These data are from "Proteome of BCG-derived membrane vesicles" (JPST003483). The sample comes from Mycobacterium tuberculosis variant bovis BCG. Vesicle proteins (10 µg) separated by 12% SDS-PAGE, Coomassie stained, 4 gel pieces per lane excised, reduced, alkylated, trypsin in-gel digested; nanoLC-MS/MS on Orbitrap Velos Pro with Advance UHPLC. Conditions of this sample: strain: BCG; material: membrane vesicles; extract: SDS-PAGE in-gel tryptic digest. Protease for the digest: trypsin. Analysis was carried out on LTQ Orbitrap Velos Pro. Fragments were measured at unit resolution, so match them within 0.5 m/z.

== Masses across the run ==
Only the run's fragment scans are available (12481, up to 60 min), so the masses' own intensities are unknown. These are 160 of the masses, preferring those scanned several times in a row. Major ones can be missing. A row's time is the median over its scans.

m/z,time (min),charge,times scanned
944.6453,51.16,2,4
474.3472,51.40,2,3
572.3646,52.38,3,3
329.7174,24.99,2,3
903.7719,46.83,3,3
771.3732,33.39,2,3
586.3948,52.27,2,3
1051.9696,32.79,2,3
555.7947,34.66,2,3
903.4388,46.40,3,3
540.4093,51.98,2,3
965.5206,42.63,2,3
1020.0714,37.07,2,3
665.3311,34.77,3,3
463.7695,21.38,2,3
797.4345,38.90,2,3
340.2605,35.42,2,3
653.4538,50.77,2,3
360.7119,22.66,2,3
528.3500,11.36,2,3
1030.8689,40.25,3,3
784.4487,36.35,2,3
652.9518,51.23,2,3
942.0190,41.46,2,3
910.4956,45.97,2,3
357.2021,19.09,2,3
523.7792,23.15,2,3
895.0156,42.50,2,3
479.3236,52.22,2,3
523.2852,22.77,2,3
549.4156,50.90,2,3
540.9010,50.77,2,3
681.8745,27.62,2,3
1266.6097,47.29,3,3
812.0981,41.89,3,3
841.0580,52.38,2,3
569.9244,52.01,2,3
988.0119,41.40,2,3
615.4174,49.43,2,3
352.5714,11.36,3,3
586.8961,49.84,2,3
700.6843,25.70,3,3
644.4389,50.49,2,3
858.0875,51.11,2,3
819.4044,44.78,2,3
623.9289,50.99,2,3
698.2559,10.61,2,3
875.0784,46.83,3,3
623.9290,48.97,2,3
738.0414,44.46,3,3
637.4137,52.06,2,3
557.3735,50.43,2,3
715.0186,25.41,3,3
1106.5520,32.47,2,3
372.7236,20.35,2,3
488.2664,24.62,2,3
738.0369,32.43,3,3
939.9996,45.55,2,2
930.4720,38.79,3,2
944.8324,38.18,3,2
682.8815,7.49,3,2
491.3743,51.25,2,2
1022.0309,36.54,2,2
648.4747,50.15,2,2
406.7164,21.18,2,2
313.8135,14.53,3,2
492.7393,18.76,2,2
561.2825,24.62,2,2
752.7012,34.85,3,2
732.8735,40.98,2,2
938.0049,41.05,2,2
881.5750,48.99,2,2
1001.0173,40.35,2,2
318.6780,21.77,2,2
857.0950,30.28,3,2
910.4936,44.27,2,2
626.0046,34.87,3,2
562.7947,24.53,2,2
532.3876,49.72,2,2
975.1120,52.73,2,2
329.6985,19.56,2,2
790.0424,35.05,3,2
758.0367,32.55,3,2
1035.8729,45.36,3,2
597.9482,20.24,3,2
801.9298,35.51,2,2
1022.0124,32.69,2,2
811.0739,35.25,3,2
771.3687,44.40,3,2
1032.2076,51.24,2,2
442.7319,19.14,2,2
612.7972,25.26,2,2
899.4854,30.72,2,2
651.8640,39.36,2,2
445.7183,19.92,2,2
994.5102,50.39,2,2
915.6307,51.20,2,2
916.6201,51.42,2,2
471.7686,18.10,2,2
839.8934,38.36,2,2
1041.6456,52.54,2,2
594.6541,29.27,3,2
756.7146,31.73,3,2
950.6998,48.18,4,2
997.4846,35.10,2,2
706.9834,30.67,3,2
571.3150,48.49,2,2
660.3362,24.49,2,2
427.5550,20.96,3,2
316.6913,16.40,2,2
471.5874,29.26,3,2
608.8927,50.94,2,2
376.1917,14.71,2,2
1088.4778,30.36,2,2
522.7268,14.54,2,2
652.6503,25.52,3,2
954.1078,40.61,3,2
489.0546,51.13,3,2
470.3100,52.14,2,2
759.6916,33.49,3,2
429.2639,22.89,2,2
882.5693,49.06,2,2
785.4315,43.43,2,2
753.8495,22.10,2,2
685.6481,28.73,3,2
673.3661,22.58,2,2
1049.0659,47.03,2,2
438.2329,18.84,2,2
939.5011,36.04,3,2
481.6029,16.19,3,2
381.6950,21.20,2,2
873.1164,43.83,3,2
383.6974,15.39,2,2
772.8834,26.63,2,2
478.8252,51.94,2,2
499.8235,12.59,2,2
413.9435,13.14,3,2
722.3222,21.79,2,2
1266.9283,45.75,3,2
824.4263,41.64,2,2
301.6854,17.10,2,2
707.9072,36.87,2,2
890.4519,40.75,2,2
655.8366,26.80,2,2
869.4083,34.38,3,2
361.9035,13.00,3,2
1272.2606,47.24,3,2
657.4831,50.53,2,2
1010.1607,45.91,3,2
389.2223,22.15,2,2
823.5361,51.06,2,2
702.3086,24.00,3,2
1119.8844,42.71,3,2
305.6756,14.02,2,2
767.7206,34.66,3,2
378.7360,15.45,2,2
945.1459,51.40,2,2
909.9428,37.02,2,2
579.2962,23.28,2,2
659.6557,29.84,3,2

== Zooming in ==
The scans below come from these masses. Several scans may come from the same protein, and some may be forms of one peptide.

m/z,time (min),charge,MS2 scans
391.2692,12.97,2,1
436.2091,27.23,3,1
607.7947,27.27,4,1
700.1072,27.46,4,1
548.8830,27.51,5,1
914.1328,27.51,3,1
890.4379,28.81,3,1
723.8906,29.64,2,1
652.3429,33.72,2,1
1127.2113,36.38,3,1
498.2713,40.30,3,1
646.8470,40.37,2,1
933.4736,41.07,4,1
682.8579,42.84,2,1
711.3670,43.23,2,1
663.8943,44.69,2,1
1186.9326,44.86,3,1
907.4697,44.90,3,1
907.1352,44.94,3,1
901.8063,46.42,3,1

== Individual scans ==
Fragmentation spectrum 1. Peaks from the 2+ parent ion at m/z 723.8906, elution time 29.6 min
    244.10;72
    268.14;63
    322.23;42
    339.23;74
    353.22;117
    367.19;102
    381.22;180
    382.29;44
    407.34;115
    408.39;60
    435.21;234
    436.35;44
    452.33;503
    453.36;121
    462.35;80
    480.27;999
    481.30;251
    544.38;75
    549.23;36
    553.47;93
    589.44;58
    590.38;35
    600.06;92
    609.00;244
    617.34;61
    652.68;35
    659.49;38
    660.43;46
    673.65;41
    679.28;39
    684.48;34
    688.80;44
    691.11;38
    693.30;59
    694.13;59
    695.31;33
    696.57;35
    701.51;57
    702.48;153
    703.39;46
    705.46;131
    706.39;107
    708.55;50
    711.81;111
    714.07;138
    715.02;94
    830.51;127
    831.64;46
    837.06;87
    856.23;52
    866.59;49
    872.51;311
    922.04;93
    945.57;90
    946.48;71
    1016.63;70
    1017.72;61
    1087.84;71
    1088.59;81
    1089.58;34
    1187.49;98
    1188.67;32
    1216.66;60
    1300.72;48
Sequence: TEEAADKLTEVIK (secure, 99%)
Protein: ATP synthase subunit alpha (atpA, P9WPU7)
Assigned peaks:
ion	m/z
b9++	480.27
y10++	544.38
y5	589.44
y11-H2O++	600.06
y11++	609.00
b6	617.34
y6-H2O	684.48
y6	702.48
y6 isotope	703.39
y7	830.51
y7 isotope	831.64
y8	945.57
y9	1016.63
b10	1088.59
b10 isotope	1089.58
b11	1187.49
b11 isotope	1188.67
y11	1216.66
b12	1300.72

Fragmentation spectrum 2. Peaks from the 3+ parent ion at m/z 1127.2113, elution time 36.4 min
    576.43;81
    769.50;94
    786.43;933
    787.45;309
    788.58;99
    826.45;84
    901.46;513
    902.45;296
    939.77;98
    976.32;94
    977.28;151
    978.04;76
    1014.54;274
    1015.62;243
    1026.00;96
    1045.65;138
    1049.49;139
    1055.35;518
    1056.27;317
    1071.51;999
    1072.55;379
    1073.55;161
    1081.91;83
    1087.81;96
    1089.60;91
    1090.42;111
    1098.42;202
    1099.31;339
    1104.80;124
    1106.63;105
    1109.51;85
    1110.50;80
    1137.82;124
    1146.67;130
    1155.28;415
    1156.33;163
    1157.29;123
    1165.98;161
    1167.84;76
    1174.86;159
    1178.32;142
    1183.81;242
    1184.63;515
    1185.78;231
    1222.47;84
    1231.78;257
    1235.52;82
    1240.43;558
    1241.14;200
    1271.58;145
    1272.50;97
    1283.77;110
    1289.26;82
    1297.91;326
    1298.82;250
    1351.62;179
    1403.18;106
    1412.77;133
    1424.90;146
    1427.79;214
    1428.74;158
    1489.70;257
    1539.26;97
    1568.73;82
Sequence: TTTVEM[Oxidation]C[Carbamidomethyl]EGFVRPDAGSIEVLGLDPITDNAR (secure, 99%)
Protein: ABC transporter ATP-binding protein (drrA_3, A0A5R1Z5H5)
Assigned peaks:
ion	m/z
y5	576.43
y7	786.43
y7 isotope	787.45
y8	901.46
y8 isotope	902.45
y19++	977.28
y9	1014.54
y20++	1055.35
y10	1071.51
y10 isotope	1072.55
b20-H2O++	1089.60
b20++	1098.42
y21++	1104.80
b21++	1155.28
y22++	1178.32
b22++	1183.81
y11	1184.63
y11 isotope	1185.78
b23++	1240.43
b11	1271.58
b11 isotope	1272.50
y12	1283.77
b24++	1297.91
y13	1412.77
y26++	1424.90
b12	1427.79
b12 isotope	1428.74
y27++	1489.70

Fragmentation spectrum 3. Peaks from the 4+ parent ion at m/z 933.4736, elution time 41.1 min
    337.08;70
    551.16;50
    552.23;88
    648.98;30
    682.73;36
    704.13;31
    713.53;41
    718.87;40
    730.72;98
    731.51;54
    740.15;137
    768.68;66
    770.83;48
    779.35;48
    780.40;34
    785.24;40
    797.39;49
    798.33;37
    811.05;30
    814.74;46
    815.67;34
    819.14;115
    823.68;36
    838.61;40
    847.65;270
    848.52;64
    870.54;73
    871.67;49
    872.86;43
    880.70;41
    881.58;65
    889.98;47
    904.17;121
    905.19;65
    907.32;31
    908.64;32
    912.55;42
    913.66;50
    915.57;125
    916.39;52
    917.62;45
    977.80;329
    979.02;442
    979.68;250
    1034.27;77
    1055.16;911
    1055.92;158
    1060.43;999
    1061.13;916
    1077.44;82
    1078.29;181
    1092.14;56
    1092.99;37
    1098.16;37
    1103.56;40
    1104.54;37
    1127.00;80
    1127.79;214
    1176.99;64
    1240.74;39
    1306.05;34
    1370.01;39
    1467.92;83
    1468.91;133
Sequence: QPQSQPMPVEEQVVSIFLGTGGHLDSVPVEDVRR (probable, 90%)
Protein: ATP synthase subunit alpha (atpA, P9WPU7)
Assigned peaks:
ion	m/z
b3-NH3	337.08
b5-H2O	551.16
b5-NH3	552.23
y13++ or b13++	740.15
b7	797.39
y15++	819.14
y16++	847.65
y7	870.54
y7 isotope	871.67
y17++	904.17
y18++	977.80
y27+++	979.02
y19++	1034.27
y29+++	1055.16
y20++	1077.44
y23++	1240.74
y27++	1467.92

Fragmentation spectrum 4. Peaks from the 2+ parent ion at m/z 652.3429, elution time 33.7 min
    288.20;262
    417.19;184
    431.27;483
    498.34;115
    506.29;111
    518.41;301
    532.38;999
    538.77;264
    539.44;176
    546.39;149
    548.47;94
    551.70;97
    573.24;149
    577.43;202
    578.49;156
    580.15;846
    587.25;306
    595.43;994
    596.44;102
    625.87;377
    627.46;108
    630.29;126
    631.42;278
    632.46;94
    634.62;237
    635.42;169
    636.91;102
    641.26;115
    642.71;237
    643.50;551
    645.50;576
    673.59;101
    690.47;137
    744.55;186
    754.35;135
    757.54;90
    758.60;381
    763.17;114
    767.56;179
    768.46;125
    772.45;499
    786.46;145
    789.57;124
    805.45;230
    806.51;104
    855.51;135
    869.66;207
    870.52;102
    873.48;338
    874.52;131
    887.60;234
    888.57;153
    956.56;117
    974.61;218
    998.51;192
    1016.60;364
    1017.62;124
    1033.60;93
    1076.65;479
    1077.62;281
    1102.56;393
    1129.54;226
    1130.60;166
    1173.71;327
Sequence: ASEEEILTE[Methyl]IR (probable, 90%)
Protein: ATP synthase subunit alpha (atpA, P9WPU7)
Assigned peaks:
ion	m/z
b3 or y2	288.20
b4	417.19
y3	431.27
y4	532.38
b5	546.39
y5-H2O	627.46
b6-H2O	641.26
precursor-H2O++	643.50
y5	645.50
b7-H2O	754.35
y6	758.60
b7	772.45
b8-H2O	855.51
b8	873.48
b8 isotope	874.52
y7	887.60
y7 isotope	888.57
b9-H2O	998.51
y8	1016.60
y8 isotope	1017.62
b10	1129.54
b10 isotope	1130.60

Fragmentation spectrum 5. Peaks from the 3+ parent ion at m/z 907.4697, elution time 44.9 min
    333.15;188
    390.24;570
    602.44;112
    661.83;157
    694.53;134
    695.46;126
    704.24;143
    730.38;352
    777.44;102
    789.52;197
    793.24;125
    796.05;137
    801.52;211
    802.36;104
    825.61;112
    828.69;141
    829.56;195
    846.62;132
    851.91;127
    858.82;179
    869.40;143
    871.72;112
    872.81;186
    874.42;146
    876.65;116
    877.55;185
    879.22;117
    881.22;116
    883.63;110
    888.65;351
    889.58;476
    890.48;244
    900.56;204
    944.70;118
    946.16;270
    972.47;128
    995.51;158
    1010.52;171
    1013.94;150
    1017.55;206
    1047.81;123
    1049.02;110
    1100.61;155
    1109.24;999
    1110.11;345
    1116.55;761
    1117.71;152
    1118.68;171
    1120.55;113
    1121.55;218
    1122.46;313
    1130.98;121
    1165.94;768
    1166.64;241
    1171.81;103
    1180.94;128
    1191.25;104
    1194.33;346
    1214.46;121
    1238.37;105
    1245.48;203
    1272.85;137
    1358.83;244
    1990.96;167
Sequence: AGM[Oxidation]AITDIDLVEINEAFAVQVLGSAR at M+1 (probable, 90%)
Protein: Beta-ketoacyl CoA thiolase FadA (fadA3, A0A2I7W5I2)
Assigned peaks:
ion	m/z
y3	333.15
y4	390.24
y6	602.44
y7	730.38
b8	789.52
b15++	801.52
y8	829.56
y16++	851.91
y9	900.56
b18++	946.16
b19++	995.51
b10	1017.55
y10	1047.81
b21++	1109.24
b11	1116.55
b11 isotope	1117.71
y11	1118.68
y21++	1130.98
b22++	1165.94
b23++	1194.33
b12	1245.48
b13	1358.83

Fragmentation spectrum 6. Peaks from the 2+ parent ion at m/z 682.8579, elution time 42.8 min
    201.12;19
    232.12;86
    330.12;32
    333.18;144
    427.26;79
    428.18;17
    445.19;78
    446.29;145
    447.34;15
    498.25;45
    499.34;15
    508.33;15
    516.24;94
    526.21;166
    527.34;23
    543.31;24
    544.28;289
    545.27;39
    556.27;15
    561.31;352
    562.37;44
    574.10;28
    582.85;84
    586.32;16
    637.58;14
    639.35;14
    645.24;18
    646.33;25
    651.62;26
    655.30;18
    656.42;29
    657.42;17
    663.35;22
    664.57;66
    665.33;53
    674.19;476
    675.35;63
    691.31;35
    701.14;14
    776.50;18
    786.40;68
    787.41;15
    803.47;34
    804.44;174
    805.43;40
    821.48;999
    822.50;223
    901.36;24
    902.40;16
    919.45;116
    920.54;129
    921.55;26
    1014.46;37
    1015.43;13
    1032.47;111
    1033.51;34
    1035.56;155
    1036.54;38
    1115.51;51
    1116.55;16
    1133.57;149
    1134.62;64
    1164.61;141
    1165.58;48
Sequence: SLEDVFLDLTGR (secure, 99%)
Protein: ABC transporter ATP-binding protein (drrA_3, A0A5R1Z5H5)
Assigned peaks:
ion	m/z
b2	201.12
y2	232.12
b3	330.12
y3	333.18
b4-H2O	427.26
b4-H2O isotope	428.18
b4	445.19
y4	446.29
y4 isotope	447.34
a5	516.24
b5-H2O	526.21
b5-H2O isotope	527.34
y5-H2O	543.31
b5	544.28
b5 isotope	545.27
y5	561.31
y5 isotope	562.37
y10++	582.85
y6-H2O	656.42
a6	663.35
precursor-H2O++	674.19
b6	691.31
b7-H2O	786.40
y7-H2O	803.47
b7	804.44
b7 isotope	805.43
y7	821.48
y7 isotope	822.50
b8-H2O	901.36
b8-H2O isotope	902.40
b8	919.45
y8	920.54
y8 isotope	921.55
b9-H2O	1014.46
b9-H2O isotope	1015.43
b9	1032.47
b9 isotope	1033.51
y9	1035.56
y9 isotope	1036.54
b10-H2O	1115.51
b10-H2O isotope	1116.55
b10	1133.57
b10 isotope	1134.62
y10	1164.61
y10 isotope	1165.58

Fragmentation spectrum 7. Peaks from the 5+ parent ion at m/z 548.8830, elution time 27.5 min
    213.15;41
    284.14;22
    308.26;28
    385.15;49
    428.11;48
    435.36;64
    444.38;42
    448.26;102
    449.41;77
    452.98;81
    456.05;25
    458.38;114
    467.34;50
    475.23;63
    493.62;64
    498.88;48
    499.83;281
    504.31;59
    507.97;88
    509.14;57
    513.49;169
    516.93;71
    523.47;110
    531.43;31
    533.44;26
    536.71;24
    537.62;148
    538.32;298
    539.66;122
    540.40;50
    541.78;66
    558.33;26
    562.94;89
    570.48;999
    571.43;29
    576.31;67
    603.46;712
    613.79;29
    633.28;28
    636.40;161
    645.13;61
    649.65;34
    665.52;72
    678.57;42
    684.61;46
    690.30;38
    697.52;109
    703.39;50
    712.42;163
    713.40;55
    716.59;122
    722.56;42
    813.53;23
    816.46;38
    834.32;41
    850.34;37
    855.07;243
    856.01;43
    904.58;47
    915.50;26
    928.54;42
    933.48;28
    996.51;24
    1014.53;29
Sequence: KGFAATGGGSVVPDEHVEALDEDKLAK (secure, 99%)
Protein: ATP synthase subunit alpha (atpA, P9WPU7)
Assigned peaks:
ion	m/z
b5-NH3 or b11-H2O++	458.38
b5	475.23
y13+++	499.83
b12-H2O++	507.97
b17+++	537.62
y14+++	538.32
b6-H2O	558.33
y15+++	570.48
b6	576.31
y16+++	603.46
b7	633.28
b8	690.30
y20-H2O+++	697.52
y6	703.39
b10-H2O	816.46
b10	834.32
y15++	855.07
y16++	904.58
b11-H2O	915.50
b11	933.48
b12-H2O	1014.53

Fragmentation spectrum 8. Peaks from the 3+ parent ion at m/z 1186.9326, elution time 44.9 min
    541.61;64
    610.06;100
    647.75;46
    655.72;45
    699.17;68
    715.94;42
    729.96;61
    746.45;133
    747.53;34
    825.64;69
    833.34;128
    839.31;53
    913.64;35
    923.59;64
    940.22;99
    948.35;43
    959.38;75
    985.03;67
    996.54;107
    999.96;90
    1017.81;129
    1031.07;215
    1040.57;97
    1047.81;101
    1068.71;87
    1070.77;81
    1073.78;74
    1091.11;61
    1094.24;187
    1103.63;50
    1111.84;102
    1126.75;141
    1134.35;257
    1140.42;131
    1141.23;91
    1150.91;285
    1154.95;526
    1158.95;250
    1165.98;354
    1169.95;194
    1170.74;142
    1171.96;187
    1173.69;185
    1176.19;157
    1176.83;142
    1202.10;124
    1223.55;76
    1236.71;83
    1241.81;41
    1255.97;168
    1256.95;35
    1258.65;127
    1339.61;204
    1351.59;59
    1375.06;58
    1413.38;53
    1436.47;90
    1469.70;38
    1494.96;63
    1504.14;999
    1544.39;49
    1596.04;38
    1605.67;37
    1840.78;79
Sequence: none found

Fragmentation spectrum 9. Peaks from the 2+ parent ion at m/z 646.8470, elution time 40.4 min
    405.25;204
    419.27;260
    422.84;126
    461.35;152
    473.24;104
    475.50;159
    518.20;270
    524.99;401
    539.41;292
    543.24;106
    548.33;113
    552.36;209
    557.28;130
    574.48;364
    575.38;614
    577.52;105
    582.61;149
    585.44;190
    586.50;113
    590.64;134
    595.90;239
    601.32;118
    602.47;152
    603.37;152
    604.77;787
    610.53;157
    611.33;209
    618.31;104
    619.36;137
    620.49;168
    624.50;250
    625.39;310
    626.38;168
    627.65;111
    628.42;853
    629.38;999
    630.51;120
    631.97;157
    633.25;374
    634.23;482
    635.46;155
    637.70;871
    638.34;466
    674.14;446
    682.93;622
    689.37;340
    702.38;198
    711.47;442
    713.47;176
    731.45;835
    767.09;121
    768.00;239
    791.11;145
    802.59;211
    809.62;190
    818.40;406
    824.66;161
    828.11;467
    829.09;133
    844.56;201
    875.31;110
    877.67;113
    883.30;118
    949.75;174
Sequence: EDVFLDLTGRK (secure, 99%)
Protein: ABC transporter ATP-binding protein (drrA_3, A0A5R1Z5H5)
Assigned peaks:
ion	m/z
y4	461.35
b4-H2O	473.24
y8++	475.50
y9++	524.99
y5	574.48
y10++	582.61
precursor-H2O++	637.70
y6	689.37
y7	802.59
y8	949.75

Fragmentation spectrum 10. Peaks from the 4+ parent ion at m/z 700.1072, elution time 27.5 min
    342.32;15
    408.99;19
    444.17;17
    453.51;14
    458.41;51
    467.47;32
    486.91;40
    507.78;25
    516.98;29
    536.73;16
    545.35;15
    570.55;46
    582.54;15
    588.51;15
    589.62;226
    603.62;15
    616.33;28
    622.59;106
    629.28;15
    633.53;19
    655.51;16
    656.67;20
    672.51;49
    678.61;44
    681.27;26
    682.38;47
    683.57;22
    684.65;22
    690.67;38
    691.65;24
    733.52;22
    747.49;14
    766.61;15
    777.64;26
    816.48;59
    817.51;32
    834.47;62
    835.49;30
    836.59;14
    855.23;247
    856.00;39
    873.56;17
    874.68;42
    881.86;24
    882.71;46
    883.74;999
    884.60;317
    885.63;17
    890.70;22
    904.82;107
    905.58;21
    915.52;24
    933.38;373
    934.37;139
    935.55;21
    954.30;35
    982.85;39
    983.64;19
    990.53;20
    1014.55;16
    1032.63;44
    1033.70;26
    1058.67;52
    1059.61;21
Sequence: no peptide assigned

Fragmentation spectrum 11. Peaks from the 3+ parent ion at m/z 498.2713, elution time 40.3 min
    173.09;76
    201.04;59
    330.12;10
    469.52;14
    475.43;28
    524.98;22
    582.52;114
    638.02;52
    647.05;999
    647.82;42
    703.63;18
Relative to scan 6, the neutral mass is about 128.09 Da heavier. The peaks in common include scan 6's b2 and b3. Shifted by that mass, divided by the ion's charge: scan 6's y10++ to 647.05 (y11++ here).
Sequence: SLEDVFLDLTGRK (probable, 90%)
Protein: ABC transporter ATP-binding protein (drrA_3, A0A5R1Z5H5)
Assigned peaks:
ion	m/z
a2	173.09
b2	201.04
b3	330.12
y8++	475.43
y9++	524.98
y10++	582.52
y11-H2O++	638.02
y11++	647.05

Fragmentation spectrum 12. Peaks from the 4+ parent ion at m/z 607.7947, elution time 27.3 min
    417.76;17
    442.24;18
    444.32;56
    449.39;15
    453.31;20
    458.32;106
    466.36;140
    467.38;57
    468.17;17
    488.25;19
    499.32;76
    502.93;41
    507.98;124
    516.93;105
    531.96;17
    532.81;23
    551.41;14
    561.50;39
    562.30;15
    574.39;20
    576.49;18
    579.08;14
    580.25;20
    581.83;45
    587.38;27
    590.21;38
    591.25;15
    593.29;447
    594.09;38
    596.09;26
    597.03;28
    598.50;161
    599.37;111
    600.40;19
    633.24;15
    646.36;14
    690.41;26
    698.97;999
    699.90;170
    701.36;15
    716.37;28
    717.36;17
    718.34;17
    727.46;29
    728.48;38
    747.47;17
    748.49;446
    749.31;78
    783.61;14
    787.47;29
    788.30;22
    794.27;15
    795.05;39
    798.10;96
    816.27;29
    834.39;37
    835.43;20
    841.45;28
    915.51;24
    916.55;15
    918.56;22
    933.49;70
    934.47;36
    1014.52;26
Against scan 7, this peptide measures about 312.23 Da lighter. The peaks in common include that scan's b10 and b11. Moved by the same mass, divided by the ion's charge: scan 7's y15++ to 698.97 (y12++ here), y15+++ to 466.36 (y12+++ here), y16++ to 748.49 (y13++ here).
Sequence: KGFAATGGGSVVPDEHVEALDEDK (probable, 90%)
Protein: ATP synthase subunit alpha (atpA, P9WPU7)
Assigned peaks:
ion	m/z
b5-NH3 or b11-H2O++	458.32
y12+++	466.36
b12-H2O++	507.98
b12++	516.93
y12++	698.97
y13++	748.49
y14++	798.10
b10	834.39
b10 isotope	835.43
y15++	841.45
b11-H2O	915.51
b11-H2O isotope	916.55
b11	933.49
b11 isotope	934.47

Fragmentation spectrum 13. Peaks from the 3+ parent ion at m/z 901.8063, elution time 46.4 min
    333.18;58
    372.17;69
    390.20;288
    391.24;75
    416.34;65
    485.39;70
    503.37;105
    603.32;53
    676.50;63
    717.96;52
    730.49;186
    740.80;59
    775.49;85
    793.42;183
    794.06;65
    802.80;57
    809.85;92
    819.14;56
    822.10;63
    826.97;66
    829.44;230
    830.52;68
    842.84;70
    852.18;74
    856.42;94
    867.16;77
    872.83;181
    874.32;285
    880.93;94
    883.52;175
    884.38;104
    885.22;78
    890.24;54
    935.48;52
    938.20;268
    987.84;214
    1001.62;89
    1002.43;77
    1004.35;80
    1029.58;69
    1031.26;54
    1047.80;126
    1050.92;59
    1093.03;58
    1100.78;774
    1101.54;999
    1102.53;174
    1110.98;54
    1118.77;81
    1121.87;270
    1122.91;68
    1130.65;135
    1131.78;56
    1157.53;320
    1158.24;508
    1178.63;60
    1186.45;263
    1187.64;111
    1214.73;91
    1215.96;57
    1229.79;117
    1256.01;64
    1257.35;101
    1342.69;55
Sequence: AGMAITDIDLVEINEAFAVQVLGSAR (secure, 99%)
Protein: Beta-ketoacyl CoA thiolase FadA (fadA3, A0A2I7W5I2)
Assigned peaks:
ion	m/z
y3	333.18
y4-H2O	372.17
y4	390.20
y4 isotope	391.24
a5	416.34
y5-H2O	485.39
y5	503.37
y7	730.49
b15++ or y15-H2O++	793.42
y15++	802.80
y16++	852.18
y9-NH3	883.52
y9-NH3 isotope	884.38
b18++	938.20
b19++	987.84
b10	1001.62
y10-H2O	1029.58
y10	1047.80
b11	1100.78
b21++	1101.54
y11	1118.77
y21-H2O++	1121.87
y21++	1130.65
b22++	1157.53
b23++	1186.45
b13	1342.69

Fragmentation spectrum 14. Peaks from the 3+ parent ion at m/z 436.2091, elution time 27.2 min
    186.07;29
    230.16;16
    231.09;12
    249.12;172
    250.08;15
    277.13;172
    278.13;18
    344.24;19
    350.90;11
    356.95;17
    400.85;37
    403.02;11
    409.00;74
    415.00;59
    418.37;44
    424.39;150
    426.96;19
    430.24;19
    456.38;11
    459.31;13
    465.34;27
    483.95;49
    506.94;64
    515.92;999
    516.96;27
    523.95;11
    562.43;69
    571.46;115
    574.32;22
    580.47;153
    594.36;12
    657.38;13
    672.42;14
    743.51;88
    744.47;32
Sequence: FETELLDHM[Oxidation]R (secure, 99%)
Protein: ATP synthase subunit alpha (atpA, P9WPU7)
Assigned peaks:
ion	m/z
a2	249.12
b2	277.13
y6++	400.85
y7++	465.34
y8++	515.92
y9-H2O++	571.46
y4	574.32
y9++	580.47

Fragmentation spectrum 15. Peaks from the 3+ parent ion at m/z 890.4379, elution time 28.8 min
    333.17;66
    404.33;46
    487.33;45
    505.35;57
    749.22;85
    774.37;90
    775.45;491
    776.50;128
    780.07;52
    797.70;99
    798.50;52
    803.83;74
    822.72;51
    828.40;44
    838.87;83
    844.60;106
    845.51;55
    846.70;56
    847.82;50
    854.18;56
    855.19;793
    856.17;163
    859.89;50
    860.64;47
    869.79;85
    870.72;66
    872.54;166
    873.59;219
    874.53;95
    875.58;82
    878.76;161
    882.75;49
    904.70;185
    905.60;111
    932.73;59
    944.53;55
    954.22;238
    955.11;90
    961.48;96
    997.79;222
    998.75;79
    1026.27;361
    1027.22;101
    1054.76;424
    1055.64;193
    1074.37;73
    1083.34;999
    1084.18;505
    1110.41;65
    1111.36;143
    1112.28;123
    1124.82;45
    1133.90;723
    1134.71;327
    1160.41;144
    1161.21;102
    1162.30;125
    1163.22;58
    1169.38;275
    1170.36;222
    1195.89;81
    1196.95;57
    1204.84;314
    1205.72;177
Compared with scan 7, the neutral mass is about 71.09 Da lighter. Shared peaks include scan 7's y15++ and y16++. Shifted by that mass: scan 7's b5 to 404.33 (b4 here), b6 to 505.35 (b5 here).
Sequence: [Carbamidomethyl]-GFAATGGGSVVPDEHVEALDEDKLAK (uncertain, 60%)
Protein: ATP synthase subunit alpha (atpA, P9WPU7), if the peptide is right
Assigned peaks:
ion	m/z
b3	333.17
b4	404.33
b5-H2O	487.33
b5	505.35
y13++	749.22
y15++	855.19
b18++	869.79
y16++	904.70
y17++	954.22
b11	961.48
y18++	997.79
y19++	1026.27
y20++	1054.76
y21++	1083.34
y22++	1133.90
y23++	1169.38
y24++	1204.84

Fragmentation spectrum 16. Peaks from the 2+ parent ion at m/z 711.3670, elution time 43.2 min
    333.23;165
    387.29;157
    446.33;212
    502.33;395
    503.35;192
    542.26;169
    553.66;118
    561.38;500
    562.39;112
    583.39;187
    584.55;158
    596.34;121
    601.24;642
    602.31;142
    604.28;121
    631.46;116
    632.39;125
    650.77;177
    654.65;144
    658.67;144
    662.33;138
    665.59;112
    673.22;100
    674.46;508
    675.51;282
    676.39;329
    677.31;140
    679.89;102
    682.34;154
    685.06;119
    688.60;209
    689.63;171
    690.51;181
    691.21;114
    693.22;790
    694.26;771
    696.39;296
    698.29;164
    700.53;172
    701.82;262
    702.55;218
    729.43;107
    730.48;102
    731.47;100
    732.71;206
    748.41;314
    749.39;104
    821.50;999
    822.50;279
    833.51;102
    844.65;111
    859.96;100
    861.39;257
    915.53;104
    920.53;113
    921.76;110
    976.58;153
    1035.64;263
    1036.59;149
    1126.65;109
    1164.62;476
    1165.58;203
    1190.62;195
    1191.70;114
Compared with scan 6, the neutral mass is about 57.02 Da heavier. Shared peaks include that scan's y3, y4, y5, y7, y8, y9 and y10. Moved by the same mass: scan 6's b3 to 387.29, b4 to 502.33, b5 to 601.24, b6 to 748.41, b8 to 976.58.
Sequence: [Carbamidomethyl]-SLEDVFLDLTGR (favoured, 75%)
Protein: ABC transporter ATP-binding protein (drrA_3, A0A5R1Z5H5), if the peptide is right
Assigned peaks:
ion	m/z
y3	333.23
b3	387.29
y4	446.33
b4	502.33
y5	561.38
y5 isotope	562.39
b5	601.24
b5 isotope	602.31
y6	674.46
y6 isotope	675.51
precursor-H2O++	702.55
b6	748.41
b6 isotope	749.39
y7	821.50
y7 isotope	822.50
a7	833.51
y8	920.53
b8	976.58
y9	1035.64
y9 isotope	1036.59
y10	1164.62
y10 isotope	1165.58
b10	1190.62
b10 isotope	1191.70

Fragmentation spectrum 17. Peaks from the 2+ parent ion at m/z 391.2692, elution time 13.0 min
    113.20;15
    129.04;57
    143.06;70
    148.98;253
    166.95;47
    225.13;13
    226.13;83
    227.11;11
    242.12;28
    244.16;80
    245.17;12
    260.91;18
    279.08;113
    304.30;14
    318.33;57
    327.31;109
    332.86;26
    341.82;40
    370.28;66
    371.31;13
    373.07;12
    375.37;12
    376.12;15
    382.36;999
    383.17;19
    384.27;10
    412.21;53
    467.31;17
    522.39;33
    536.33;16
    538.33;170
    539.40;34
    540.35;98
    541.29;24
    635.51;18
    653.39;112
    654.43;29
Sequence: VK[Methyl]KPAPK (probable, 90%)
Protein: ATP synthase subunit alpha (atpA, P9WPU7)
Assigned peaks:
ion	m/z
y1-H2O	129.04
y2-H2O	226.13
b2	242.12
y2	244.16
y6++	341.82
b3	370.28
b3 isotope	371.31
precursor-H2O++	382.36
y4	412.21
b4	467.31
y5-H2O	522.39
b5	538.33
b5 isotope	539.40
y5	540.35
y5 isotope	541.29

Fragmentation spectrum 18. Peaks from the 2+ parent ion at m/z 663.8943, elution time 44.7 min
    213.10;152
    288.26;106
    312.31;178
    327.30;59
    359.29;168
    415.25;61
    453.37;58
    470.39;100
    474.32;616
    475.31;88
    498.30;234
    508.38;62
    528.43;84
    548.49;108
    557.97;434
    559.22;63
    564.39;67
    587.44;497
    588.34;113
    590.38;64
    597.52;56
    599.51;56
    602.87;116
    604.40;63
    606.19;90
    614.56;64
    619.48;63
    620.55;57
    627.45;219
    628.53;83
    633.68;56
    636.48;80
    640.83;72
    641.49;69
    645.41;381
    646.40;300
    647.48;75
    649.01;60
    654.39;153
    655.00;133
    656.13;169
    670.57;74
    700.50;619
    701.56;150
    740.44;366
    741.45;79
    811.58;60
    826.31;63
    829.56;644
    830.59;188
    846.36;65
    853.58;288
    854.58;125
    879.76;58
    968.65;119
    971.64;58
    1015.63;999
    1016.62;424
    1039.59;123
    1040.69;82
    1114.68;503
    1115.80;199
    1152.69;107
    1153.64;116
Sequence: VLVWELIDALR (secure, 99%)
Protein: ABC transporter ATP-binding protein (drrA_3, A0A5R1Z5H5)
Assigned peaks:
ion	m/z
b2	213.10
y2	288.26
b3	312.31
y3	359.29
y7++	415.25
a4	470.39
y4	474.32
y4 isotope	475.31
b4	498.30
y8++	508.38
y9++	557.97
y5	587.44
y5 isotope	588.34
a5	599.51
y10++	614.56
b5	627.45
b5 isotope	628.53
precursor-H2O++	655.00
y6	700.50
y6 isotope	701.56
b6	740.44
b6 isotope	741.45
y7-H2O	811.58
y7	829.56
y7 isotope	830.59
b7	853.58
b7 isotope	854.58
b8	968.65
y8	1015.63
y8 isotope	1016.62
b9	1039.59
b9 isotope	1040.69
y9	1114.68
y9 isotope	1115.80
b10	1152.69

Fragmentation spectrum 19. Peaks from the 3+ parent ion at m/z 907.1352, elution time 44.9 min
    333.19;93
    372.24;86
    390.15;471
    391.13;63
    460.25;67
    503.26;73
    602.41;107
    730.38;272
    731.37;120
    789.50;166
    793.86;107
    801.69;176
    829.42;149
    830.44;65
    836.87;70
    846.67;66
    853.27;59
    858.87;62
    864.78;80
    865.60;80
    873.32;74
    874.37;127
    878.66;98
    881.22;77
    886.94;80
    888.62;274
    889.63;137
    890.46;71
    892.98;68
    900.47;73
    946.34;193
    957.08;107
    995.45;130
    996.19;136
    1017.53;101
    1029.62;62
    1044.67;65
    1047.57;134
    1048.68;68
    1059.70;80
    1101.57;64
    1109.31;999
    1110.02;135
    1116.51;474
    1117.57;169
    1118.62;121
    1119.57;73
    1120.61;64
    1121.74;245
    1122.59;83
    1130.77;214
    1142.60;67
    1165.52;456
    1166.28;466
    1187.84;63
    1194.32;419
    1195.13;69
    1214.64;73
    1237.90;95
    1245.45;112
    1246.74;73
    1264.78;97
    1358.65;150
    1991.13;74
Against scan 13, the neutral mass is about 15.99 Da heavier. The peaks in common include that scan's y3, y4, y5, y7, y10, y11 and y21++. Moved by the same mass, divided by the ion's charge: that scan's b10 to 1017.53, b11 to 1116.51, b13 to 1358.65, b18++ to 946.34, b19++ to 995.45.
Sequence: AGM[Oxidation]AITDIDLVEINEAFAVQVLGSAR (secure, 99%)
Protein: Beta-ketoacyl CoA thiolase FadA (fadA3, A0A2I7W5I2)
Assigned peaks:
ion	m/z
y3	333.19
y4-H2O	372.24
y4	390.15
y4 isotope	391.13
b5	460.25
y5	503.26
y6	602.41
y7	730.38
y7 isotope	731.37
y15-NH3++ or y15-H2O++	793.86
b15++	801.69
y8	829.42
y8 isotope	830.44
b16++	836.87
y9	900.47
b18++	946.34
y18-H2O++	957.08
b19++	995.45
b10	1017.53
y10-H2O	1029.62
y10	1047.57
y10 isotope	1048.68
b20++	1059.70
y11-NH3	1101.57
b21++	1109.31
b11	1116.51
b11 isotope	1117.57
y11	1118.62
y11 isotope	1119.57
y21-H2O++	1121.74
y21++	1130.77
b22++	1165.52
b23++	1194.32
b24++	1237.90
b12	1245.45
b13	1358.65

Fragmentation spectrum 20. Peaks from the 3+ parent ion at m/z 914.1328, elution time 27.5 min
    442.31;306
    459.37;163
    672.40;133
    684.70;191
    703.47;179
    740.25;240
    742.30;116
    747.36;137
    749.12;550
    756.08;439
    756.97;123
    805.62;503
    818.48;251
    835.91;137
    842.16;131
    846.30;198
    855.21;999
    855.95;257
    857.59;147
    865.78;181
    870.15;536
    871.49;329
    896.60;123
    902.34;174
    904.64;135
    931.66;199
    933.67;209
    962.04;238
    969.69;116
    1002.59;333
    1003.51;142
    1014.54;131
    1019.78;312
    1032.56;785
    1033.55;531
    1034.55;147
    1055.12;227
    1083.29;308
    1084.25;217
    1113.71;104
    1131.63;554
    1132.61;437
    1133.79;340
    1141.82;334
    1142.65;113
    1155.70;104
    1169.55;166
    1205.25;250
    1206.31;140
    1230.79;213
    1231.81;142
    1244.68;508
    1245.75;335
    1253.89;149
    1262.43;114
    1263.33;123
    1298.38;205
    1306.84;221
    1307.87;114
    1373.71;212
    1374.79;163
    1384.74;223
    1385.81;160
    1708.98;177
The same neutral mass as scan 7, at another charge and at about the same time. The peaks in common include scan 7's y6, y15++ and y16++.
Sequence: KGFAATGGGSVVPDEHVEALDEDKLAK (secure, 99%)
Protein: ATP synthase subunit alpha (atpA, P9WPU7)
Assigned peaks:
ion	m/z
y4-NH3	442.31
y4	459.37
b8-H2O	672.40
y19+++ or y12++	684.70
y6	703.47
y13++	749.12
b16++	756.08
b17++	805.62
y7	818.48
y15++	855.21
b18++	870.15
y26+++	871.49
b19-H2O++	896.60
y16++	904.64
y8	931.66
b20++	962.04
y9	1002.59
y9 isotope	1003.51
b12-H2O	1014.54
b21++	1019.78
b12	1032.56
b12 isotope	1033.55
y21++	1083.29
y10-H2O	1113.71
y10	1131.63
y10 isotope	1132.61
b23++	1141.82
y23++	1169.55
y11	1230.79
y11 isotope	1231.81
b14	1244.68
b14 isotope	1245.75
b25++	1262.43
y26++	1306.84
b15	1373.71
b15 isotope	1374.79
y15	1708.98

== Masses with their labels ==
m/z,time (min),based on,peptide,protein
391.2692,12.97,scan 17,VK[Methyl]KPAPK,atpA
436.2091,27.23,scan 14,FETELLDHM[Oxidation]R,atpA
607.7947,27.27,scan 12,KGFAATGGGSVVPDEHVEALDEDK,atpA
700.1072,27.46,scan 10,unlabelled,-
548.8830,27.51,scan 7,KGFAATGGGSVVPDEHVEALDEDKLAK,atpA
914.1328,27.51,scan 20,KGFAATGGGSVVPDEHVEALDEDKLAK,atpA
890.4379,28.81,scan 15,[Carbamidomethyl]-GFAATGGGSVVPDEHVEALDEDKLAK (uncertain),"atpA, if the peptide is right"
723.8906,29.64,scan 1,TEEAADKLTEVIK,atpA
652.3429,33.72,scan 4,ASEEEILTE[Methyl]IR,atpA
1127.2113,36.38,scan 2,TTTVEM[Oxidation]C[Carbamidomethyl]EGFVRPDAGSIEVLGLDPITDNAR,ABC transporter ATP-binding protein (A0A5R1Z5H5)
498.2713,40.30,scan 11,SLEDVFLDLTGRK,ABC transporter ATP-binding protein (A0A5R1Z5H5)
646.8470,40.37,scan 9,EDVFLDLTGRK,ABC transporter ATP-binding protein (A0A5R1Z5H5)
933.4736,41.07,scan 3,QPQSQPMPVEEQVVSIFLGTGGHLDSVPVEDVRR,atpA
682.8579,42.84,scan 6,SLEDVFLDLTGR,ABC transporter ATP-binding protein (A0A5R1Z5H5)
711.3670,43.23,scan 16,[Carbamidomethyl]-SLEDVFLDLTGR (uncertain),"ABC transporter ATP-binding protein (A0A5R1Z5H5), if the peptide is right"
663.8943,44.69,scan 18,VLVWELIDALR,ABC transporter ATP-binding protein (A0A5R1Z5H5)
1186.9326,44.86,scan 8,unlabelled,-
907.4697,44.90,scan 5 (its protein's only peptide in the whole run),AGM[Oxidation]AITDIDLVEINEAFAVQVLGSAR at M+1,fadA3 (rests on one peptide)
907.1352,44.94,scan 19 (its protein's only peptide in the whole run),AGM[Oxidation]AITDIDLVEINEAFAVQVLGSAR,fadA3 (rests on one peptide)
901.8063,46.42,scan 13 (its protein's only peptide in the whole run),AGMAITDIDLVEINEAFAVQVLGSAR,fadA3 (rests on one peptide)

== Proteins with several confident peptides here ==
- Scans 1, 3, 4, 7, 12, 14, 17 and 20: 7 peptides of ATP synthase subunit alpha (atpA, P9WPU7). These scans cover residues 433-487, 493-505, 509-535 and 540-546 of its 549 residues. Scan 15 may belong here too.
- Scans 2, 6, 9, 11 and 18: 5 peptides of ABC transporter ATP-binding protein (drrA_3, A0A5R1Z5H5). These scans cover residues 51-81, 174-184 and 298-310 of its 313 residues. Scan 16 may belong here too.